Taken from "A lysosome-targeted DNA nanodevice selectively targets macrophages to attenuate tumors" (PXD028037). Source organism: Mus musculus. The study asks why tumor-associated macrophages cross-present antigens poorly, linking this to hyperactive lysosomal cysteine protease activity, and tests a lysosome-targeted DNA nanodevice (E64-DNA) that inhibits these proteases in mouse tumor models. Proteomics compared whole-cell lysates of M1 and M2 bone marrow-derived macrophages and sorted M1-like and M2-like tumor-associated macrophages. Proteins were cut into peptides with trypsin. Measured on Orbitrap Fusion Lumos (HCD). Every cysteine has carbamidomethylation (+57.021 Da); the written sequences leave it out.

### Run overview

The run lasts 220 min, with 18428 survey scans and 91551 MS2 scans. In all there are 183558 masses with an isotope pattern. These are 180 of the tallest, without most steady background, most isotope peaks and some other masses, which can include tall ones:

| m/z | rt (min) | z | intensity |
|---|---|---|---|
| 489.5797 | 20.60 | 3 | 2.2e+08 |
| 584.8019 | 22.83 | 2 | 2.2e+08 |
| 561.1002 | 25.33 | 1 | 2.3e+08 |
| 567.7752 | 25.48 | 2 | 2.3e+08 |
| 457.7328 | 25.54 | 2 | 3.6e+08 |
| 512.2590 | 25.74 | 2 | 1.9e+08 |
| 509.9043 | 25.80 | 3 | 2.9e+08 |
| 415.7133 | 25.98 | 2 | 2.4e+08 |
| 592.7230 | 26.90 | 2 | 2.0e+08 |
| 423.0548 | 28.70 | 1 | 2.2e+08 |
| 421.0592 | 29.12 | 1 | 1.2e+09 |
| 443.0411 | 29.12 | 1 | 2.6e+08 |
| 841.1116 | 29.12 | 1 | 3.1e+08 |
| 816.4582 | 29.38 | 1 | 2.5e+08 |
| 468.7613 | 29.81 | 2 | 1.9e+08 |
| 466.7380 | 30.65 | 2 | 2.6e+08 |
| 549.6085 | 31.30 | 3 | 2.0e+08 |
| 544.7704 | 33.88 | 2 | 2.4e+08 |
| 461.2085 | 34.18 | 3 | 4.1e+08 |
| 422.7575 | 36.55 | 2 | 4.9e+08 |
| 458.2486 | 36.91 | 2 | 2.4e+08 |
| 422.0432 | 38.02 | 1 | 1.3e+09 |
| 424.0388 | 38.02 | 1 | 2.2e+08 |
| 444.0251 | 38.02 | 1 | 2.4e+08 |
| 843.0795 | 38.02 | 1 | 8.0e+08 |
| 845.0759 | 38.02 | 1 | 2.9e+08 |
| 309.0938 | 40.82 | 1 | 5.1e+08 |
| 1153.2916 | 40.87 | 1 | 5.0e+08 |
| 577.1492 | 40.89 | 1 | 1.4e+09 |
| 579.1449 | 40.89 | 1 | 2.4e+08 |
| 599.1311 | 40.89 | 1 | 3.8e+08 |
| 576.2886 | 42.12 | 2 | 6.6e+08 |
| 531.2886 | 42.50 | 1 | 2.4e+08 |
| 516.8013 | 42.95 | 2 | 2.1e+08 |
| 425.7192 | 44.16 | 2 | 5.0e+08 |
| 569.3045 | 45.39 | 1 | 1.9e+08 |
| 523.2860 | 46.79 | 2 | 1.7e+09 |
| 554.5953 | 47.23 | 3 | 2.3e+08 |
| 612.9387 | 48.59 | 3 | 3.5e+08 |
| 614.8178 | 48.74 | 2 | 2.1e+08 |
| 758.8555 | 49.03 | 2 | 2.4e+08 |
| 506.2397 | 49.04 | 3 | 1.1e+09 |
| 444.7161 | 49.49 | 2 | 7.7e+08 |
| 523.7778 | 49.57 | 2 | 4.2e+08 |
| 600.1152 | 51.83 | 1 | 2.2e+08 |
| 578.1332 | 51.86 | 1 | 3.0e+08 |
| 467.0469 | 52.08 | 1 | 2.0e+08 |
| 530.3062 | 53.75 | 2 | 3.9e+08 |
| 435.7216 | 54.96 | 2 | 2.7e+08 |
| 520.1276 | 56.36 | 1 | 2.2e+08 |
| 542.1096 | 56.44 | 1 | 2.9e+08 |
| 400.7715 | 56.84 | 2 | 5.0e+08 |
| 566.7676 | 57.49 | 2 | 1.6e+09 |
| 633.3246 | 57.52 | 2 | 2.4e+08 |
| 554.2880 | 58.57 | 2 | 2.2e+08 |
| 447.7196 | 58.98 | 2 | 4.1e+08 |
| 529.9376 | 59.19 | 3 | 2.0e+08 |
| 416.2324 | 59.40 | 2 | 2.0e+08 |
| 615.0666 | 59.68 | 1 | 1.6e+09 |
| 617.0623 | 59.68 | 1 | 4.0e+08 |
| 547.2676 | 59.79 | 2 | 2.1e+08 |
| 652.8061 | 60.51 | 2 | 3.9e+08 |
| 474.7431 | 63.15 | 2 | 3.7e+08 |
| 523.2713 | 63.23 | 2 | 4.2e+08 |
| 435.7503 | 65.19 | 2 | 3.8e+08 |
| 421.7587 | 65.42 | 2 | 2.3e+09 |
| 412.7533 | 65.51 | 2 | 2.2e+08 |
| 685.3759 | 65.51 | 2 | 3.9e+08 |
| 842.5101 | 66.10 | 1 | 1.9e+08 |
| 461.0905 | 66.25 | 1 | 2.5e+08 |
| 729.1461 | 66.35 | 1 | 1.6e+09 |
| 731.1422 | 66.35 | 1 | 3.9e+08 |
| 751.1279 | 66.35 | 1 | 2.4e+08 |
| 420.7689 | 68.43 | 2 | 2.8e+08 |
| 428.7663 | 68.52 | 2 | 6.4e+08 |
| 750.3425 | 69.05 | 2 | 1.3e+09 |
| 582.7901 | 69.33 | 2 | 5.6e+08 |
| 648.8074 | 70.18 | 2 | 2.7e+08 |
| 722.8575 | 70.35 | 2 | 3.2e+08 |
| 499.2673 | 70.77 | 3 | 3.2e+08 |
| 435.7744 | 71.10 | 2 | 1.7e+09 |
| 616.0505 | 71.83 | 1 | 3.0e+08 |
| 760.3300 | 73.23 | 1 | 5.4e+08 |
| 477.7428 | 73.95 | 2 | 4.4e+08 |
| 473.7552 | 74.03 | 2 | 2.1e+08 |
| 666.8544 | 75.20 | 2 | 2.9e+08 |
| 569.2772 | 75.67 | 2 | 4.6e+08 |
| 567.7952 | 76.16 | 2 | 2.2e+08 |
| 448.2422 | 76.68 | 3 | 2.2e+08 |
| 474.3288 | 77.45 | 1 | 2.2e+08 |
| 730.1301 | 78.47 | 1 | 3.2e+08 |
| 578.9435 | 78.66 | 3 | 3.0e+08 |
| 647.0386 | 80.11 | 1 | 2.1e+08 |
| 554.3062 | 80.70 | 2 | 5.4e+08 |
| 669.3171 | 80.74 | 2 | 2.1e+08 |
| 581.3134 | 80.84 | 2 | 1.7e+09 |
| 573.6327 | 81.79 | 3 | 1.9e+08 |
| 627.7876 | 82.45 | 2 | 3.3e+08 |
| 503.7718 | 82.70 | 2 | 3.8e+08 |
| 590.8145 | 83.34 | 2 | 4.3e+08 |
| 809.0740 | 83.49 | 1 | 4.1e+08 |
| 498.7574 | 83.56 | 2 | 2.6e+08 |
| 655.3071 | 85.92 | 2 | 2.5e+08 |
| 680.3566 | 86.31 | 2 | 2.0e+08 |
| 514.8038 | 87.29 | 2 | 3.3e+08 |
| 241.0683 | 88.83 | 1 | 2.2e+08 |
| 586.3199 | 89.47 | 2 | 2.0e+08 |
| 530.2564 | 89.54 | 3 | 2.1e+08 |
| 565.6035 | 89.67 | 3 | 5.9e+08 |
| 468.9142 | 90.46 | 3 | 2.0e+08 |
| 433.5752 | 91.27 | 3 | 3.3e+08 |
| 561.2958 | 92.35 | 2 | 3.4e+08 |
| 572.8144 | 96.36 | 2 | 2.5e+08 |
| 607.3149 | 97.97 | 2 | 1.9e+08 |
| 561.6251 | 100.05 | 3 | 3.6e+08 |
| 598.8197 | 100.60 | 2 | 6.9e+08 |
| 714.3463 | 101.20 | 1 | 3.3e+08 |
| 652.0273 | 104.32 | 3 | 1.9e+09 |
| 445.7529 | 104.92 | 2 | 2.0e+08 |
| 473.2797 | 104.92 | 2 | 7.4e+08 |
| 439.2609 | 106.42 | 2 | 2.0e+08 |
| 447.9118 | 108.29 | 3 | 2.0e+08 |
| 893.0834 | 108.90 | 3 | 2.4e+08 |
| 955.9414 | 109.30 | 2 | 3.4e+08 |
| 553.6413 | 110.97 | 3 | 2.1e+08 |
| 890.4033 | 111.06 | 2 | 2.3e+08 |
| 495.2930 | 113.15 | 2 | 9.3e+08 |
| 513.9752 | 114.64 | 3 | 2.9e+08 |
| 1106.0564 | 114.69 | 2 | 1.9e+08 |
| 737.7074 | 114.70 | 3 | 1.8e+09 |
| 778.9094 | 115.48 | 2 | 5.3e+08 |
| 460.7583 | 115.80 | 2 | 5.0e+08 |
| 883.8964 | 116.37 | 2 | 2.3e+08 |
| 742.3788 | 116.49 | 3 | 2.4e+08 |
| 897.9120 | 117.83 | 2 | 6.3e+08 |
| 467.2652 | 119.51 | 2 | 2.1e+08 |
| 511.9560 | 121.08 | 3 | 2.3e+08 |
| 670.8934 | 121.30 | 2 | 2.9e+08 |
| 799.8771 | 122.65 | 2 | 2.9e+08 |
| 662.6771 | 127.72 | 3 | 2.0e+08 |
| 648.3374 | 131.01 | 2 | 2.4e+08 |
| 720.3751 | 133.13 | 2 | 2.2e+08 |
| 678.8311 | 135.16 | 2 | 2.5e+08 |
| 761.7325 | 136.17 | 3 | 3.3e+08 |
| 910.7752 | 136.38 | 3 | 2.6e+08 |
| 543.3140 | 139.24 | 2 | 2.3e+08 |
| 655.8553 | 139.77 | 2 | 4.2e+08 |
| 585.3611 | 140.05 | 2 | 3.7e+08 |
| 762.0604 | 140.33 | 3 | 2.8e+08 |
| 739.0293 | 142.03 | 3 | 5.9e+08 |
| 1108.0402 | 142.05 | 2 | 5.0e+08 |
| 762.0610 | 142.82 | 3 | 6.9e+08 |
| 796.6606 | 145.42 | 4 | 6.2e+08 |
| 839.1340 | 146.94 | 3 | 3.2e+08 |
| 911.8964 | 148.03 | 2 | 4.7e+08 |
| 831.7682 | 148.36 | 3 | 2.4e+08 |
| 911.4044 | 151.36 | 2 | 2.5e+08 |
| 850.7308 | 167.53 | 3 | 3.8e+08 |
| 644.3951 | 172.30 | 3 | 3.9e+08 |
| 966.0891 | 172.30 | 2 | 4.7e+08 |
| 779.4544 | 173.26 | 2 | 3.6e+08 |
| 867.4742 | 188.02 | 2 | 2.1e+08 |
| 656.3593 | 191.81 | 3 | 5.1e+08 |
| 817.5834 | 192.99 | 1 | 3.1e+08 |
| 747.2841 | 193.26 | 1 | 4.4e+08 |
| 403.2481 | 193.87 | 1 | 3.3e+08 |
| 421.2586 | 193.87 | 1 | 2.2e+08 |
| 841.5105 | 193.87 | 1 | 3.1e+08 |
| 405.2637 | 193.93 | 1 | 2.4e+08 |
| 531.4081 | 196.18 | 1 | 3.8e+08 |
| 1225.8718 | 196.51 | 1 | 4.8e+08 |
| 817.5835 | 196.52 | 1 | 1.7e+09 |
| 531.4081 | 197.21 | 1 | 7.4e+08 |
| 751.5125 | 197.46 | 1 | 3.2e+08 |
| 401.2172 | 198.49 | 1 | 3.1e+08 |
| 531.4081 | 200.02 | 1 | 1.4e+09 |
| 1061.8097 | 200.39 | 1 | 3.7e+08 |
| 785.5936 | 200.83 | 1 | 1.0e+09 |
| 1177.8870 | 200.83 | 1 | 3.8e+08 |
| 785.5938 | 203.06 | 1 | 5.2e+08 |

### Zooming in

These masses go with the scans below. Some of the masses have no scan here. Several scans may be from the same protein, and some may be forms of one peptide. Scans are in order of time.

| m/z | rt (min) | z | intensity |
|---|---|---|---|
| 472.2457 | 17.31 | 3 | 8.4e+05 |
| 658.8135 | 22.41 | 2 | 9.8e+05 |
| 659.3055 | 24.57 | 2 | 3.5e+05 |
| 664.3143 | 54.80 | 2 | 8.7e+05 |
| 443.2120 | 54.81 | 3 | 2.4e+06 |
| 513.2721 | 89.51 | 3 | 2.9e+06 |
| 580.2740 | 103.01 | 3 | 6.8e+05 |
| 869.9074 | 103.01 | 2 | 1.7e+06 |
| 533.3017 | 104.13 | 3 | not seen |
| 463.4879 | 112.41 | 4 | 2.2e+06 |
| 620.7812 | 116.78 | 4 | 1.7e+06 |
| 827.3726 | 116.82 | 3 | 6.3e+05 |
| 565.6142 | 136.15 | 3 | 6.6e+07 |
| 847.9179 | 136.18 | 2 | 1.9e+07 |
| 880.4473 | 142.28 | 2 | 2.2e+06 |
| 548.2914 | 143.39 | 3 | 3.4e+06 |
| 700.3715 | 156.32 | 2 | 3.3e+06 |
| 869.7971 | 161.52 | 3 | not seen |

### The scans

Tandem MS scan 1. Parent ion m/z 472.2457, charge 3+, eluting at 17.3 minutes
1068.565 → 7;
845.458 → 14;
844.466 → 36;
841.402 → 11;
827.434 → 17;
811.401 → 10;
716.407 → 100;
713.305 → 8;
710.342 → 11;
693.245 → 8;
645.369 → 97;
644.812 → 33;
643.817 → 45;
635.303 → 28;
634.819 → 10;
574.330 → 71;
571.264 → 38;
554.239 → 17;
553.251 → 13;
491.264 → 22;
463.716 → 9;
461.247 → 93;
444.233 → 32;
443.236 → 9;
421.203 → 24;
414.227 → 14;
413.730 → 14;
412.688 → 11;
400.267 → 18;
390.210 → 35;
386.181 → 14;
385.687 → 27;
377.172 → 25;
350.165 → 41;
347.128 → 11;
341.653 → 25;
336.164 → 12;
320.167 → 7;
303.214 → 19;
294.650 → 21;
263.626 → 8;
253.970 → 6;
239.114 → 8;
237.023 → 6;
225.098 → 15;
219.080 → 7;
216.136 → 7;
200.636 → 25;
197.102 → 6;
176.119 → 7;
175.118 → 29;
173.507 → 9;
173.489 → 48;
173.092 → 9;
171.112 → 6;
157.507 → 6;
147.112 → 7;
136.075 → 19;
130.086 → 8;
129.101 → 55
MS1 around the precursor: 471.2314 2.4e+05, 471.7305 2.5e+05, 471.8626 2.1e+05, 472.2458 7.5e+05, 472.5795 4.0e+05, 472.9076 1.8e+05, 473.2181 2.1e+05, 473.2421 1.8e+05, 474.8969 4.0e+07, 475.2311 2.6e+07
Call: KSMSHQAAIASQR (very strong)
Ions assigned: y(1) = 175.118, internal SH-28 = 197.102, b(2) = 216.136, internal SM = 219.080, internal SH = 225.098, b(6)-17^2 = 341.653, b(6)^2 = 350.165, b(7)-17^2 = 377.172, b(7)^2 = 385.687, y(3) = 390.210, b(8)-17^2 = 412.688, y(8)-18^2 = 413.730, y(8)-17^2 = 414.227, b(8)^2 = 421.203, y(4)-18 = 443.236, y(4) = 461.247, y(9)^2 = 491.264, b(5)-18 = 553.251, b(5)-17 = 554.239, b(5) = 571.264, y(5) = 574.330, y(12)-18^2 = 634.819, y(12)-17^2 = 635.303, y(12)^2 = 643.817, y(6) = 645.369, y(7) = 716.407, y(8)-17 = 827.434, b(8) = 841.402, y(8) = 844.466, y(10) = 1068.565

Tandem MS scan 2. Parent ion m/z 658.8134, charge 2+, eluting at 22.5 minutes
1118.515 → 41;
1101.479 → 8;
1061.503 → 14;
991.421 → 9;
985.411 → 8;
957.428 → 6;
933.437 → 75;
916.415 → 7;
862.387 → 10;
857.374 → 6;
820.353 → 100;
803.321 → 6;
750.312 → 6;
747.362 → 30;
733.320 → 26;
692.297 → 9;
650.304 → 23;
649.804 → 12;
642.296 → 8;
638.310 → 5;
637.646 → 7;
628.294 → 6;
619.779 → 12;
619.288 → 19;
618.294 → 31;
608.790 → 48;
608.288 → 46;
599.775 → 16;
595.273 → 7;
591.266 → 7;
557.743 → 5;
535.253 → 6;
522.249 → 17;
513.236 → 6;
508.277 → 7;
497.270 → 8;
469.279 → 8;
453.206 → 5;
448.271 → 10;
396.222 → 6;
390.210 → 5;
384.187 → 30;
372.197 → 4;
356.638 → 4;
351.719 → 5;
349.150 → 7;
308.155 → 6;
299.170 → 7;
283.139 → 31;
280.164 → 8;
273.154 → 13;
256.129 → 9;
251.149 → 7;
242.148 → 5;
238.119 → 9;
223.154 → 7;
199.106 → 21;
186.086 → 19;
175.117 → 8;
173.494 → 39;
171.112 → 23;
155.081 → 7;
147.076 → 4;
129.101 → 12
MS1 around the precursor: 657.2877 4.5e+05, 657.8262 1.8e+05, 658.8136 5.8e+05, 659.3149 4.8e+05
Call: TPGQLSDNNSRQ (very strong)
Ions assigned: y(1) = 147.076, internal PG = 155.081, a(2) = 171.112, internal GQ = 186.086, b(2) = 199.106, b(3)-18 = 238.119, internal QL = 242.148, b(3) = 256.129, internal PGQ = 283.139, internal GQL = 299.170, y(3)-18 = 372.197, b(4) = 384.187, y(3) = 390.210, internal PGQL = 396.222, a(5) = 469.279, b(5) = 497.270, y(9)-18^2 = 522.249, y(11)-17^2 = 599.775, y(11)^2 = 608.288, y(11)^2+i = 608.790, y(5) = 618.294, parent-18^2 = 649.804, parent-17^2 = 650.304, y(6) = 733.320, y(7)-17 = 803.321, y(7) = 820.353, y(8)-17 = 916.415, y(8) = 933.437, y(9) = 1061.503, y(10) = 1118.515

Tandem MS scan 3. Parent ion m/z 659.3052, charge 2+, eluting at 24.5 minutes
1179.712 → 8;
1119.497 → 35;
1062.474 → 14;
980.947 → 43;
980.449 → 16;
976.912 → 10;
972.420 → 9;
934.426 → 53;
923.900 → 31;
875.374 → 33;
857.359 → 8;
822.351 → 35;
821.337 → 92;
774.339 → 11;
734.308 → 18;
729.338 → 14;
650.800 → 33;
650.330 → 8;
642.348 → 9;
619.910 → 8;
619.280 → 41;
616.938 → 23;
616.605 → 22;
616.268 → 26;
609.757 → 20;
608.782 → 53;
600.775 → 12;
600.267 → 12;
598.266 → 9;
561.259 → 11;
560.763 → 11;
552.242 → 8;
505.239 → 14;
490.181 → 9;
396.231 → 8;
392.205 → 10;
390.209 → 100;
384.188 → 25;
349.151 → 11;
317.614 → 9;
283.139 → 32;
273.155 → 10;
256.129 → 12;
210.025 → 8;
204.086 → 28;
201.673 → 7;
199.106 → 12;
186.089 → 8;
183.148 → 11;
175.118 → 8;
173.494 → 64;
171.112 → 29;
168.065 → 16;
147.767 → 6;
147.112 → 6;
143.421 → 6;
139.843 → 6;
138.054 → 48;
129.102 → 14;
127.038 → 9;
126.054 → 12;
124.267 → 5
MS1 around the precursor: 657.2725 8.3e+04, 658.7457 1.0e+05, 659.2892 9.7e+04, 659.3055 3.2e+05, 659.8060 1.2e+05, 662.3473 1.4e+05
Compared with scan 2, this peptide measures about 0.98 Da heavier. The peaks in common include that scan's b(2), b(3), b(4) and y(3). Moved by the same mass: that scan's y(5) to 619.280, y(6) to 734.308, y(7) to 821.337, y(8) to 934.426, y(9) to 1062.474.
Call: TPGQLSDNN(+0.98)SRQ (very strong)
Ions assigned: a(2) = 171.112, internal GQ = 186.089, b(2) = 199.106, b(3) = 256.129, internal PGQ = 283.139, b(4) = 384.188, y(3) = 390.209, y(4) = 505.239, y(11)-17^2 = 600.267, y(11)-17^2+i = 600.775, y(11)^2 = 608.782, y(5) = 619.280, parent-17^2 = 650.800, y(6) = 734.308, y(7) = 821.337, y(8) = 934.426, y(9) = 1062.474, y(10) = 1119.497

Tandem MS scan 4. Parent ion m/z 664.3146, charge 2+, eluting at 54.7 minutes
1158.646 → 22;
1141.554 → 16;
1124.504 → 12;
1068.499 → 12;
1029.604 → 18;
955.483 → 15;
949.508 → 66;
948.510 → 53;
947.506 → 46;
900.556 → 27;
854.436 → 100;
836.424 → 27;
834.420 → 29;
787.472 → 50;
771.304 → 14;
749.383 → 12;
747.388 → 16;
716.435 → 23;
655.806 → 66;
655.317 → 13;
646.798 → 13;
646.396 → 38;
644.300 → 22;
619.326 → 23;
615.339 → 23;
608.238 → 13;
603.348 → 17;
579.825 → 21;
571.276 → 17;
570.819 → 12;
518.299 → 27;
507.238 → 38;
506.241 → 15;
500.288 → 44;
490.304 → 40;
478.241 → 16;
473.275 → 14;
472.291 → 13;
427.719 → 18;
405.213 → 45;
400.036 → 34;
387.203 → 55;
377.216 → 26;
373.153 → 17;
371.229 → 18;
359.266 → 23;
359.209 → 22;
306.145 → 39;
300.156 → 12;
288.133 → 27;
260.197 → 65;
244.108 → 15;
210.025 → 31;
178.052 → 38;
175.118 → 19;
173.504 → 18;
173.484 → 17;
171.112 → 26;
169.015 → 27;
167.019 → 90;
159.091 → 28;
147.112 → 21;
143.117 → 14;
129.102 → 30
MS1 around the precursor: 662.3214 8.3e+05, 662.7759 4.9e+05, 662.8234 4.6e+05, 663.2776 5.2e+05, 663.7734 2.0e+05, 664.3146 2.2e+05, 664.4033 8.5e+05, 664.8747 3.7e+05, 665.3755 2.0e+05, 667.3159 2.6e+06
Call: WGETPLHTACR (very strong)
Ions assigned: imm. W = 159.091, y(1) = 175.118, b(2) = 244.108, b(3) = 373.153, y(7)^2 = 427.719, y(8)^2 = 478.241, y(4) = 507.238, y(10)^2 = 571.276, y(5) = 644.300, parent-18^2 = 655.317, parent-17^2 = 655.806, y(7)-18 = 836.424, y(7) = 854.436, y(8) = 955.483, y(10)-17 = 1124.504, y(10) = 1141.554

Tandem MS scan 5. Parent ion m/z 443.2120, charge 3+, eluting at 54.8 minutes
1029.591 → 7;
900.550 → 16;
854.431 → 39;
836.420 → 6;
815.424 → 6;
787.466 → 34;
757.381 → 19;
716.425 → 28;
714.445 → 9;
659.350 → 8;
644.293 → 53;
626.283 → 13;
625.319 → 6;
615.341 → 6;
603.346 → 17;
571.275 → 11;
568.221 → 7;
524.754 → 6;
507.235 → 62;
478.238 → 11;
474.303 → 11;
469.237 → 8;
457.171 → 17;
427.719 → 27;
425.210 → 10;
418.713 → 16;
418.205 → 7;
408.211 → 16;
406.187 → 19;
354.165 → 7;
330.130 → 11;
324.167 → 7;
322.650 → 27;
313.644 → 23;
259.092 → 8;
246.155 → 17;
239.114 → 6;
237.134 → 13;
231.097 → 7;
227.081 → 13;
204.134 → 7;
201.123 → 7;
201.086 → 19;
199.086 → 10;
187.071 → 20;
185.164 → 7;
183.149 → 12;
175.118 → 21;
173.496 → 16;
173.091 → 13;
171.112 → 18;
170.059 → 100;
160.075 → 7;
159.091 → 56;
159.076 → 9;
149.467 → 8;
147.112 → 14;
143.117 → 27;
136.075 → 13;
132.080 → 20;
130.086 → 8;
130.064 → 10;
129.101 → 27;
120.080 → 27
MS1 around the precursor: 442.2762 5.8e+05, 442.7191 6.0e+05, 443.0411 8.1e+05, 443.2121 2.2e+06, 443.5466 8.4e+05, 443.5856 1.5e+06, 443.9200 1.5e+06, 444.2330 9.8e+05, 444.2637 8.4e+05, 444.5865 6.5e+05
Same neutral mass as scan 4, at another charge and at about the same time. Recurring here: scan 4's y(1), y(4), y(5), y(7), y(7)^2, y(8)^2 and y(10)^2.
Call: WGETPLHTACR (very strong)
Ions assigned: imm. W = 159.091, y(1) = 175.118, y(5)-18^2 = 313.644, y(5)^2 = 322.650, y(3) = 406.187, y(7)-18^2 = 418.713, y(7)^2 = 427.719, y(8)-18^2 = 469.237, y(8)^2 = 478.238, y(4) = 507.235, y(10)^2 = 571.275, y(5)-18 = 626.283, y(5) = 644.293, y(6) = 757.381, y(7)-18 = 836.420, y(7) = 854.431

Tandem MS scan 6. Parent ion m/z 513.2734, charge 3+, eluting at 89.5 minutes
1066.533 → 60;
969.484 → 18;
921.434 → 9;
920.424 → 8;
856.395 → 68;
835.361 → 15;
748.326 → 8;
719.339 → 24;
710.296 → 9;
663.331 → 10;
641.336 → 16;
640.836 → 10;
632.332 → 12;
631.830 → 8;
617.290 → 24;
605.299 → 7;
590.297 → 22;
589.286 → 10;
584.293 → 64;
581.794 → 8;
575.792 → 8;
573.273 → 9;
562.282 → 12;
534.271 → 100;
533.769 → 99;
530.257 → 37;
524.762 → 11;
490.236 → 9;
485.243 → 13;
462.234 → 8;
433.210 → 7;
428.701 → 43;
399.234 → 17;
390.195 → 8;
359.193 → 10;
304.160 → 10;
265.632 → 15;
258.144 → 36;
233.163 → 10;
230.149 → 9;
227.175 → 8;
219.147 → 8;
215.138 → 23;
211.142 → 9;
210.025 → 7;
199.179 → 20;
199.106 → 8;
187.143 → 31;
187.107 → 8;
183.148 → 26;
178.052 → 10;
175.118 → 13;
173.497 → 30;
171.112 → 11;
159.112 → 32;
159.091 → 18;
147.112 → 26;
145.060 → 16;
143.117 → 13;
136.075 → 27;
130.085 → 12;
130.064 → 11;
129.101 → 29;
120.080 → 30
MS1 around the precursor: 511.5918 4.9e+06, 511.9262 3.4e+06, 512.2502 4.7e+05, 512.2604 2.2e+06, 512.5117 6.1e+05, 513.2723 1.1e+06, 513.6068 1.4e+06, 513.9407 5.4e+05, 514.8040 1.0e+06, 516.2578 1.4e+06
Call: SGIITPIHEQWEK (very strong)
Ions assigned: y(1)-18 = 129.101, y(1)-17 = 130.085, internal GI-28 = 143.117, b(2) = 145.060, y(1) = 147.112, imm. W = 159.091, internal GI = 171.112, internal PI-28 = 183.148, internal IT-28 = 187.143, internal TP = 199.106, internal II-28 = 199.179, internal PI = 211.142, internal IT = 215.138, internal II = 227.175, a(3) = 230.149, b(3) = 258.144, y(6)^2 = 428.701, y(3) = 462.234, y(7)^2 = 485.243, y(8)-18^2 = 524.762, y(8)^2 = 533.769, y(8)^2+i = 534.271, y(4)-17 = 573.273, y(9)^2 = 584.293, y(4) = 590.297, b(11)^2 = 631.830, b(11)^2+i = 632.332, y(10)^2 = 640.836, y(10)^2+i = 641.336, y(5) = 719.339, y(6) = 856.395, y(7) = 969.484, y(8) = 1066.533

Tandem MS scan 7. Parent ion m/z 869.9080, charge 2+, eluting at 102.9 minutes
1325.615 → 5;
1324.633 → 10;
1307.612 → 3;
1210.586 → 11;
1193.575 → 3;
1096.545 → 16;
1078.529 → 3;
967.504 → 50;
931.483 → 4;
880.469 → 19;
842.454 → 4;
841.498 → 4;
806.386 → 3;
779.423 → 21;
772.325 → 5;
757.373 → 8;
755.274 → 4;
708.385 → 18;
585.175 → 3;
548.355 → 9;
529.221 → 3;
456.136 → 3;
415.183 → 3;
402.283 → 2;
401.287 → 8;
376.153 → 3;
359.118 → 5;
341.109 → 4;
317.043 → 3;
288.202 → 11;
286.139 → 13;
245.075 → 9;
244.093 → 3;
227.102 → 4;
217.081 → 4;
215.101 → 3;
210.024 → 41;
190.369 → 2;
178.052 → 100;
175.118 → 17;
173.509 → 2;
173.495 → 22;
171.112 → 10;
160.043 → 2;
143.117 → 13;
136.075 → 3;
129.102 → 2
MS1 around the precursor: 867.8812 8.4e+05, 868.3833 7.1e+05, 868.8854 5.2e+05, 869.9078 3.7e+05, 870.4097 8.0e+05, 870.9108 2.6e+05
Call: AVDENNESTACFLIR (very strong)
Ions assigned: a(2) = 143.117, b(2) = 171.112, y(1) = 175.118, internal VD = 215.101, internal ES = 217.081, internal EN = 244.093, internal DE = 245.075, b(3) = 286.139, y(2) = 288.202, internal DEN-18 = 341.109, internal DEN = 359.118, y(3) = 401.287, b(4) = 415.183, b(5) = 529.221, y(4) = 548.355, y(5) = 708.385, y(6) = 779.423, y(7) = 880.469, y(8) = 967.504, y(9)-18 = 1078.529, y(9) = 1096.545, y(10) = 1210.586, y(11)-17 = 1307.612, y(11) = 1324.633

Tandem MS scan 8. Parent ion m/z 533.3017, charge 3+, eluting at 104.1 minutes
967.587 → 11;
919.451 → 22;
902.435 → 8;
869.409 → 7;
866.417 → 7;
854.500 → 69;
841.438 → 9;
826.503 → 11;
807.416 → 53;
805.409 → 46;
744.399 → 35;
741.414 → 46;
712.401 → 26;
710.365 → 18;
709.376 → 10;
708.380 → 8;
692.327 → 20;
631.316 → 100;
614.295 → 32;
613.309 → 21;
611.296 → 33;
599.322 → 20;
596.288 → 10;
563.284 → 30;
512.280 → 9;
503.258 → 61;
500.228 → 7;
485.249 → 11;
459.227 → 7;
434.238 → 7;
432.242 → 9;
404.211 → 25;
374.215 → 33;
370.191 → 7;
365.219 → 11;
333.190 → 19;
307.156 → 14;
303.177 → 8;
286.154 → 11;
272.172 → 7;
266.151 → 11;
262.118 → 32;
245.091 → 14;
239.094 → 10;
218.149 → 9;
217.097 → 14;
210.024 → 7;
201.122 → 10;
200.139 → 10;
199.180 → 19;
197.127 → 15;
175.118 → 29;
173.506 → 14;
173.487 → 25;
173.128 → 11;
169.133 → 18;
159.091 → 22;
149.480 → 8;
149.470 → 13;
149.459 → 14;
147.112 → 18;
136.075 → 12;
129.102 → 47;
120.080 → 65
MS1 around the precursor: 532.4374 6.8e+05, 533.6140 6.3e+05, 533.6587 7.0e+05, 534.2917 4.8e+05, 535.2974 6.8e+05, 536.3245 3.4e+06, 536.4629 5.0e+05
Call: KLQELELLQEAQR (very strong)
Ions assigned: y(1) = 175.118, y(2)-17 = 286.154, y(2) = 303.177, y(5)-18^2 = 307.156, y(3) = 374.215, y(4)-18 = 485.249, y(4) = 503.258, y(5)-18 = 613.309, y(5)-17 = 614.295, y(5) = 631.316, b(12)^2 = 712.401, b(6) = 741.414, y(6) = 744.399, a(7) = 826.503, b(7) = 854.500, b(8) = 967.587
Further peaks fit a co-eluting peptide: FNLETEWK, charge 2, m/z 533.76; its peaks: y(1) = 147.112, b(2) = 262.118, y(2) = 333.190, y(4) = 563.284, y(5) = 692.327, y(6) = 805.409, y(7) = 919.451

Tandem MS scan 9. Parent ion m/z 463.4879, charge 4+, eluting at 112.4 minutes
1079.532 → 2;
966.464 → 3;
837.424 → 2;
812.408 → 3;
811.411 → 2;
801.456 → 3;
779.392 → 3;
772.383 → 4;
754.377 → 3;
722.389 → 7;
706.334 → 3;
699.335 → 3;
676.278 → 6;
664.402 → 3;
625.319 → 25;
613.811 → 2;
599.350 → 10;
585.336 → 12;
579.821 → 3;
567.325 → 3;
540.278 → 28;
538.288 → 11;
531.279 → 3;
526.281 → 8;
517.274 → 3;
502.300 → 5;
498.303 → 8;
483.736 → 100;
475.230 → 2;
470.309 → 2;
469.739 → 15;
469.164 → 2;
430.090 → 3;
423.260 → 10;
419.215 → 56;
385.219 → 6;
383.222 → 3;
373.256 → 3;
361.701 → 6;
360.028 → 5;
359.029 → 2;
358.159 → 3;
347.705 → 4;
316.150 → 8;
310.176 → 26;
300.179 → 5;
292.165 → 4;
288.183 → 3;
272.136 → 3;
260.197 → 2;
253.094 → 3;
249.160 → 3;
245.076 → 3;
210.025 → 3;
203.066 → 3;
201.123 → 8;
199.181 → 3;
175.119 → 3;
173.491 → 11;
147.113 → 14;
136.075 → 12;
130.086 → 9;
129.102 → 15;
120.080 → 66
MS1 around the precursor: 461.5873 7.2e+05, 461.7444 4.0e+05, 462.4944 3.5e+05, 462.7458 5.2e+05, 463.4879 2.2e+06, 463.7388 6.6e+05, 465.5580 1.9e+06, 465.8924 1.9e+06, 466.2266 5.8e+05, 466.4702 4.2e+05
Call: RDLISHDELFSDIYK (very strong)
Ions assigned: imm. F = 120.080, y(1)-18 = 129.102, y(1)-17 = 130.086, imm. Y = 136.075, y(1) = 147.113, internal IS = 201.123, internal SD = 203.066, internal DE = 245.076, internal HD = 253.094, b(2) = 272.136, y(2)-18 = 292.165, y(2) = 310.176, internal SDI = 316.150, internal DEL = 358.159, b(6)^2 = 361.701, b(3) = 385.219, b(7)^2 = 419.215, y(3) = 423.260, internal SHDE = 469.164, a(4) = 470.309, b(8)^2 = 483.736, b(4) = 498.303, y(4) = 538.288, b(9)^2 = 540.278, b(5)-18 = 567.325, b(5) = 585.336, b(10)^2 = 613.811, y(5) = 625.319, b(12)-17^2 = 706.334, b(6) = 722.389, y(6)-18 = 754.377, y(6) = 772.383, b(7) = 837.424, b(8) = 966.464

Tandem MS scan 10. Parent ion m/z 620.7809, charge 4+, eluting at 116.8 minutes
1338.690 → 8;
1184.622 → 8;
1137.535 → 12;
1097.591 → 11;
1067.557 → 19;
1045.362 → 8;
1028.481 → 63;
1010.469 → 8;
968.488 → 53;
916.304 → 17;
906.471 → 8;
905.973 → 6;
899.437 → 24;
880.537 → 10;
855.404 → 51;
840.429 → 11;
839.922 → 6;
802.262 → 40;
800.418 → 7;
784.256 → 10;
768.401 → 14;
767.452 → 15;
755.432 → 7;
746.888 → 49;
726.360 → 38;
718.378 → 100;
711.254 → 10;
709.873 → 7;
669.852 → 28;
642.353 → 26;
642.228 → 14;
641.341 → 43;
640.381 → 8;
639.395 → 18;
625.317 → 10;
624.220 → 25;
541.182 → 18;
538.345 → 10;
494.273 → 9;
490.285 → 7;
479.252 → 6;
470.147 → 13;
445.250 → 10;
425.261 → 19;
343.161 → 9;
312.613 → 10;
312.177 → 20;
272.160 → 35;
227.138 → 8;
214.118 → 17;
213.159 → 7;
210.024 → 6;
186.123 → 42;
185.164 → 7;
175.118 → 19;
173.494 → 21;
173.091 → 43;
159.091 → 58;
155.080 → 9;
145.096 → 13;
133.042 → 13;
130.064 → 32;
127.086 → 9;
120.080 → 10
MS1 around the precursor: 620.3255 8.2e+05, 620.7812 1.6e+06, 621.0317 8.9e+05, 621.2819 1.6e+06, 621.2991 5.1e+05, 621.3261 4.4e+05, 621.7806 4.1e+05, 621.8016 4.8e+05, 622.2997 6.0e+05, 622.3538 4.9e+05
Call: HGCDATCWGPGPSGCLQTLLHR (very strong)
Ions assigned: internal GP-28 = 127.086, imm. C(cam) = 133.042, internal AT-28 = 145.096, internal GP = 155.080, imm. W = 159.091, internal AT = 173.091, y(1) = 175.118, y(2) = 312.177, b(6)-18^2 = 312.613, y(3) = 425.261, b(4) = 470.147, y(13)^3 = 479.252, y(4) = 538.345, b(5) = 541.182, b(6)-18 = 624.220, y(5) = 639.395, y(11)^2 = 641.341, b(6) = 642.228, y(12)^2 = 669.852, y(13)^2 = 718.378, y(14)^2 = 746.888, y(6) = 767.452, b(7)-18 = 784.256, b(7) = 802.262, y(15)^2 = 839.922, y(15)^2+i = 840.429, y(7) = 880.537, b(9) = 1045.362, y(9) = 1097.591, y(10) = 1184.622, y(12) = 1338.690

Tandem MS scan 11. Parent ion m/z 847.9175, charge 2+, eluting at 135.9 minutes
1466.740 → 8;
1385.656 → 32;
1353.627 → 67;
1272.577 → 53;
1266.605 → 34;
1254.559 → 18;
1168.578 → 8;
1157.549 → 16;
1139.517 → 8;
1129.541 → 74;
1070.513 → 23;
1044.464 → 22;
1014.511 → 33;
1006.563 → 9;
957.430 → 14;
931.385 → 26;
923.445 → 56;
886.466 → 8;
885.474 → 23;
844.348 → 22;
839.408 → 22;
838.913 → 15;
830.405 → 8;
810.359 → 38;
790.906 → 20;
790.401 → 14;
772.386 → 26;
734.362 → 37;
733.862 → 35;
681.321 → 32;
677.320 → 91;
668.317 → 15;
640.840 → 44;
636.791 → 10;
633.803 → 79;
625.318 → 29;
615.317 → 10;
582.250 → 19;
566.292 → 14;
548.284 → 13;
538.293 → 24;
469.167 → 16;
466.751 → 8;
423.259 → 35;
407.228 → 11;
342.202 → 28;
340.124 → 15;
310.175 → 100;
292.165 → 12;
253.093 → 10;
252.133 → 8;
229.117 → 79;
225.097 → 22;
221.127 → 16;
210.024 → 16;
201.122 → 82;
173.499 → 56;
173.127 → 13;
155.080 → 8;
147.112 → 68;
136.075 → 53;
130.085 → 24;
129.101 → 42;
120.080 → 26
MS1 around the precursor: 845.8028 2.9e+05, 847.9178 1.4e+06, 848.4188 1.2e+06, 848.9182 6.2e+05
Relative to scan 9, the neutral mass is about 156.10 Da lighter. Recurring here: scan 9's y(1), y(2), y(3), y(4), y(5) and y(6). Shifted by that mass: that scan's b(3) to 229.117 (b(2) here), b(4) to 342.202 (b(3) here), b(6) to 566.292 (b(5) here), b(7) to 681.321 (b(6) here), b(8) to 810.359 (b(7) here).
Call: DLISHDELFSDIYK (very strong)
Ions assigned: imm. F = 120.080, y(1)-18 = 129.101, y(1)-17 = 130.085, imm. Y = 136.075, y(1) = 147.112, a(2) = 201.122, internal SH = 225.097, b(2) = 229.117, internal HD = 253.093, y(2)-18 = 292.165, y(2) = 310.175, internal SHD = 340.124, b(3) = 342.202, y(3) = 423.259, internal SHDE = 469.167, y(4) = 538.293, b(5)-18 = 548.284, b(5) = 566.292, y(5) = 625.318, y(10)^2 = 633.803, b(11)^2 = 636.791, y(11)-18^2 = 668.317, y(11)^2 = 677.320, b(6) = 681.321, y(12)^2 = 733.862, y(12)^2+i = 734.362, y(6) = 772.386, y(13)^2 = 790.401, y(13)^2+i = 790.906, b(7) = 810.359, parent-18^2 = 838.913, parent-17^2 = 839.408, y(7) = 885.474, b(8) = 923.445, y(8) = 1014.511, b(9) = 1070.513, y(9) = 1129.541, b(10) = 1157.549, b(11)-18 = 1254.559, y(10) = 1266.605, b(11) = 1272.577, y(11) = 1353.627, b(12) = 1385.656

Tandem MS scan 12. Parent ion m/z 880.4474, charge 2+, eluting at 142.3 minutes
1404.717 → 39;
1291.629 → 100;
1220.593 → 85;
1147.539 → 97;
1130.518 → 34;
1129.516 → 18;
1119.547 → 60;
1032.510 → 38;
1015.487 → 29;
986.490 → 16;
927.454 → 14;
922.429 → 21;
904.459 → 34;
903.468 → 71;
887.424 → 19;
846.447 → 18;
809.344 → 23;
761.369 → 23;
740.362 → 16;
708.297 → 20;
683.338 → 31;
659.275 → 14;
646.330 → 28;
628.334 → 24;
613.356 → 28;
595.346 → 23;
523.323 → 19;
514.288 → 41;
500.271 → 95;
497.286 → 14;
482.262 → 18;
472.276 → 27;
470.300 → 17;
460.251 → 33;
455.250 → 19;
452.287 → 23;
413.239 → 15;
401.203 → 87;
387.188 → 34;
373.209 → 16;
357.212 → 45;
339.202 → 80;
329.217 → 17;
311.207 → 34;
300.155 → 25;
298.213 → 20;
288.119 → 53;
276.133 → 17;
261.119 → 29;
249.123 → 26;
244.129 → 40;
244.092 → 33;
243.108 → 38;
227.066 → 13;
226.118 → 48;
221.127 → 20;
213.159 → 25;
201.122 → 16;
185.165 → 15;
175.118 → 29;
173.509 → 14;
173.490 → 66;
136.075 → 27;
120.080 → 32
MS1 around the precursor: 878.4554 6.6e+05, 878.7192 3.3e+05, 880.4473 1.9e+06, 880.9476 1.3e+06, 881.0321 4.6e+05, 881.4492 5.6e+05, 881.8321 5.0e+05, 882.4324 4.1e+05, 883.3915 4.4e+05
Call: IVTDALPGALTGGEGFQN (strong)
Ions assigned: imm. F = 120.080, a(2) = 185.165, b(2) = 213.159, internal PGA = 226.118, y(2)-18 = 243.108, y(2)-17 = 244.092, y(2) = 261.119, internal TDA = 288.119, internal DAL = 300.155, internal ALPG = 339.202, internal VTDA = 387.188, internal TDAL = 401.203, a(5) = 472.276, b(5)-18 = 482.262, b(5) = 500.271, b(6)-18 = 595.346, b(6) = 613.356, y(7) = 708.297, y(8) = 809.344, y(9) = 922.429, y(12)-17 = 1130.518, y(12) = 1147.539

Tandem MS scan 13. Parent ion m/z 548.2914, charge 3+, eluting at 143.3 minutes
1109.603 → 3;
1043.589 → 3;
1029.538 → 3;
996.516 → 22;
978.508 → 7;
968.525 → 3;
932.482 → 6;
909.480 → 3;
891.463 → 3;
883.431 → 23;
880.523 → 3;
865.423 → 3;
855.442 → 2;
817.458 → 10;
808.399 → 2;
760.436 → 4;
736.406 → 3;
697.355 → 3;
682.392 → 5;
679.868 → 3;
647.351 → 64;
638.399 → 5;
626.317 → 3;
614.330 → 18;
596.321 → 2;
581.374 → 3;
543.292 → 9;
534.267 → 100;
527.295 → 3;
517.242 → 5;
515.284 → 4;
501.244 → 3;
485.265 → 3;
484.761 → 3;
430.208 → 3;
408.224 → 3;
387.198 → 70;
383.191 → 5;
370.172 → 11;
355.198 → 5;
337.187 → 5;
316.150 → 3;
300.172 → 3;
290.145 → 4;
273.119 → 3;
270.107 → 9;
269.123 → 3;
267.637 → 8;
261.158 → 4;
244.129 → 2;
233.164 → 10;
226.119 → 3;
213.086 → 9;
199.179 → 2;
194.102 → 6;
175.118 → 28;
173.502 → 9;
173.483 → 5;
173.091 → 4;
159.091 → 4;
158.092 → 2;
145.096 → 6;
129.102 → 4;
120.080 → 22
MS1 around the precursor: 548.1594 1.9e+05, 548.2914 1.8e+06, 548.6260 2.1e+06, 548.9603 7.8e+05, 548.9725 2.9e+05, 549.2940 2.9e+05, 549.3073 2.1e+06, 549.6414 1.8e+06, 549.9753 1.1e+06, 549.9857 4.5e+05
Call: DKWLAPDGLIFPDR (very strong)
Ions assigned: imm. F = 120.080, y(1)-17 = 158.092, imm. W = 159.091, y(1) = 175.118, y(3)^2 = 194.102, internal PD = 213.086, b(2)-18 = 226.119, internal IF-28 = 233.164, b(2) = 244.129, internal IF = 261.158, y(4)^2 = 267.637, internal PDG = 270.107, y(2)-17 = 273.119, y(2) = 290.145, internal WL = 300.172, y(3)-17 = 370.172, internal PDGL = 383.191, y(3) = 387.198, b(3) = 430.208, y(4)-17 = 517.242, y(4) = 534.267, b(4) = 543.292, b(5)-18 = 596.321, b(5) = 614.330, y(5) = 647.351, y(6) = 760.436, b(7)-18 = 808.399, y(7) = 817.458, a(8) = 855.442, b(8)-18 = 865.423, b(8) = 883.431, y(8) = 932.482, a(9) = 968.525, b(9)-18 = 978.508, b(9) = 996.516, y(9) = 1029.538, b(10) = 1109.603

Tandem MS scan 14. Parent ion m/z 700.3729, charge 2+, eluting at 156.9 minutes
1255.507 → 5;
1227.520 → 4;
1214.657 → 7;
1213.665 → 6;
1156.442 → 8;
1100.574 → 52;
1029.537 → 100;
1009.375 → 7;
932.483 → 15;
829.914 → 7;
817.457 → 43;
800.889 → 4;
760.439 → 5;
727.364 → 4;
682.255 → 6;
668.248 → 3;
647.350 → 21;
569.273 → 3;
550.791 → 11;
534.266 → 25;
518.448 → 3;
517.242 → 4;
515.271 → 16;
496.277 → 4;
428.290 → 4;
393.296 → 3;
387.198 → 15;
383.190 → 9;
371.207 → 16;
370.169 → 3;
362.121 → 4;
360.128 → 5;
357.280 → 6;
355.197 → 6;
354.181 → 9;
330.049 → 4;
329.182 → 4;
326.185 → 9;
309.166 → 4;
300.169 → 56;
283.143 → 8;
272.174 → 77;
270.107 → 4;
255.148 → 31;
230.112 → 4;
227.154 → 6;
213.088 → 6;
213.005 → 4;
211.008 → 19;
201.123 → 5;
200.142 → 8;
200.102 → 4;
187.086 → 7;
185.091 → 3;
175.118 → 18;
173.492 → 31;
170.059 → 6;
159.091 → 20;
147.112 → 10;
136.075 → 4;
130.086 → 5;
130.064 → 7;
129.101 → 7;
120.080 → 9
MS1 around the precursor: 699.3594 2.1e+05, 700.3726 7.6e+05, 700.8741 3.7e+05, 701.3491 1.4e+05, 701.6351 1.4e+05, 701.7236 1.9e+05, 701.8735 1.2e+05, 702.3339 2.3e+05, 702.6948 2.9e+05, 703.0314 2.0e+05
Relative to scan 13, this peptide measures about 243.12 Da lighter. The peaks in common include that scan's y(1), y(3), y(4), y(5), y(6), y(7), y(8) and y(9). Moved by the same mass: that scan's b(4) to 300.169 (b(2) here), b(5) to 371.207 (b(3) here).
Call: WLAPDGLIFPDR (very strong)
Ions assigned: imm. F = 120.080, imm. W = 159.091, y(1) = 175.118, internal PD-28 = 185.091, internal PD = 213.088, internal PDG = 270.107, a(2) = 272.174, b(2) = 300.169, y(3)-17 = 370.169, b(3) = 371.207, internal PDGL = 383.190, y(3) = 387.198, internal PDGLI = 496.277, y(9)^2 = 515.271, y(4)-17 = 517.242, y(4) = 534.266, y(10)^2 = 550.791, y(5) = 647.350, y(6) = 760.439, y(7) = 817.457, y(8) = 932.483, y(9) = 1029.537, y(10) = 1100.574, y(11) = 1213.665

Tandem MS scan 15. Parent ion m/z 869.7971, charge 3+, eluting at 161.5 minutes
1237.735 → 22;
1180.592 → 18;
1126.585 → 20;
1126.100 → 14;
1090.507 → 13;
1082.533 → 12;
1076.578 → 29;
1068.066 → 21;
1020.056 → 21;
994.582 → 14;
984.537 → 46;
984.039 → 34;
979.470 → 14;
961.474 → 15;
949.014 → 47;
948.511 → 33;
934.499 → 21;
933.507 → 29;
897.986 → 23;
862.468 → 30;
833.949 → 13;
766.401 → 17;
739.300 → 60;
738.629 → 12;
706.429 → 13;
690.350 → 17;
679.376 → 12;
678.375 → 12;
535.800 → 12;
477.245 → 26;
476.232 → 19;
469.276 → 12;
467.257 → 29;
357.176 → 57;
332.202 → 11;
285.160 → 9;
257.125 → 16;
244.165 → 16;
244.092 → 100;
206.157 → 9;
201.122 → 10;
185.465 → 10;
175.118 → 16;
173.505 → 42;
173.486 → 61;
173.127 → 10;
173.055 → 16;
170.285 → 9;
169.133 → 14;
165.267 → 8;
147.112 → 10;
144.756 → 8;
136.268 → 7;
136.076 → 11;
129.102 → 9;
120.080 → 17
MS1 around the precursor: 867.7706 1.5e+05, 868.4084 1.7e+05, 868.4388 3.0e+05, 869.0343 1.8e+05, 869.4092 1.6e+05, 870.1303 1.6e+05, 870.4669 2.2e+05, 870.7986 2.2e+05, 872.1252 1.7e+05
Call: N(+0.98)GALVNAATAGAQETPLHLVALYSPK (very strong)
Ions assigned: y(1)-18 = 129.102, imm. Y = 136.076, y(1) = 147.112, b(2) = 173.055, b(3) = 244.092, y(2) = 244.165, internal NAA = 257.125, b(4) = 357.176, y(6) = 678.375, y(15)^2 = 833.949, y(16)^2 = 862.468, y(17)^2 = 897.986, y(18)^2 = 948.511, y(18)^2+i = 949.014, y(19)^2 = 984.039, y(19)^2+i = 984.537, y(21)-17^2 = 1068.066, y(21)^2 = 1076.578, y(22)^2 = 1126.100, y(11) = 1237.735

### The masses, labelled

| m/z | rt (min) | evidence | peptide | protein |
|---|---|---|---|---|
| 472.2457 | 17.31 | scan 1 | KSMSHQAAIASQR | Vps26b |
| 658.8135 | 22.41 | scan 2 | TPGQLSDNNSRQ | Vps26b |
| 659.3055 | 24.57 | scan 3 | TPGQLSDNN(+0.98)SRQ | Vps26b |
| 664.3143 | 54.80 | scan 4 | WGETPLHTACR | Ankfy1 |
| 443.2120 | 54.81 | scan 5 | WGETPLHTACR | Ankfy1 |
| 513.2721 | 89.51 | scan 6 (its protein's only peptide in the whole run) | SGIITPIHEQWEK | Psmf1 (rests on one peptide) |
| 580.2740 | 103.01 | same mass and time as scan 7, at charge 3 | AVDENNESTACFLIR | Ankfy1 |
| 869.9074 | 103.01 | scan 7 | AVDENNESTACFLIR | Ankfy1 |
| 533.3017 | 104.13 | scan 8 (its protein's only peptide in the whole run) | KLQELELLQEAQR | Def6 (rests on one peptide) |
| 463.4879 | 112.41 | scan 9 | RDLISHDELFSDIYK | Tpt1 |
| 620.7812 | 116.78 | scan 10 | HGCDATCWGPGPSGCLQTLLHR | Ankfy1 |
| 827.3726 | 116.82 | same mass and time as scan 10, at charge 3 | HGCDATCWGPGPSGCLQTLLHR | Ankfy1 |
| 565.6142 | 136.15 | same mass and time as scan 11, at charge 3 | DLISHDELFSDIYK | Tpt1 |
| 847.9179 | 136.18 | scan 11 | DLISHDELFSDIYK | Tpt1 |
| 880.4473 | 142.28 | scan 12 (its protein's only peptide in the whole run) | IVTDALPGALTGGEGFQN | Arhgap17 (rests on one peptide) |
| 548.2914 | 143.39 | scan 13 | DKWLAPDGLIFPDR | Prmt1 |
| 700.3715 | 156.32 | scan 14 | WLAPDGLIFPDR | Prmt1 |
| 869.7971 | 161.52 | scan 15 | N(+0.98)GALVNAATAGAQETPLHLVALYSPK | Ankfy1 |

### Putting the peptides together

- Scans 1, 2 and 3: 2 peptides of Vacuolar protein sorting-associated protein 26B (Vps26b, Q8C0E2). These scans cover residues 301-313 and 325-336 of its 336 residues.
- Scans 4, 5, 7, 10 and 15: 4 peptides of Rabankyrin-5 (Ankfy1, Q810B6). These scans cover residues 311-336, 490-500 and 710-746 of its 1169 residues.
- Scans 9 and 11: 2 peptides of Translationally-controlled tumor protein (Tpt1, P63028). These scans cover residues 5-19 of its 172 residues.
- Scans 13 and 14: 2 peptides of Protein arginine N-methyltransferase 1 (Prmt1, Q9JIF0). These scans cover residues 182-195 of its 371 residues.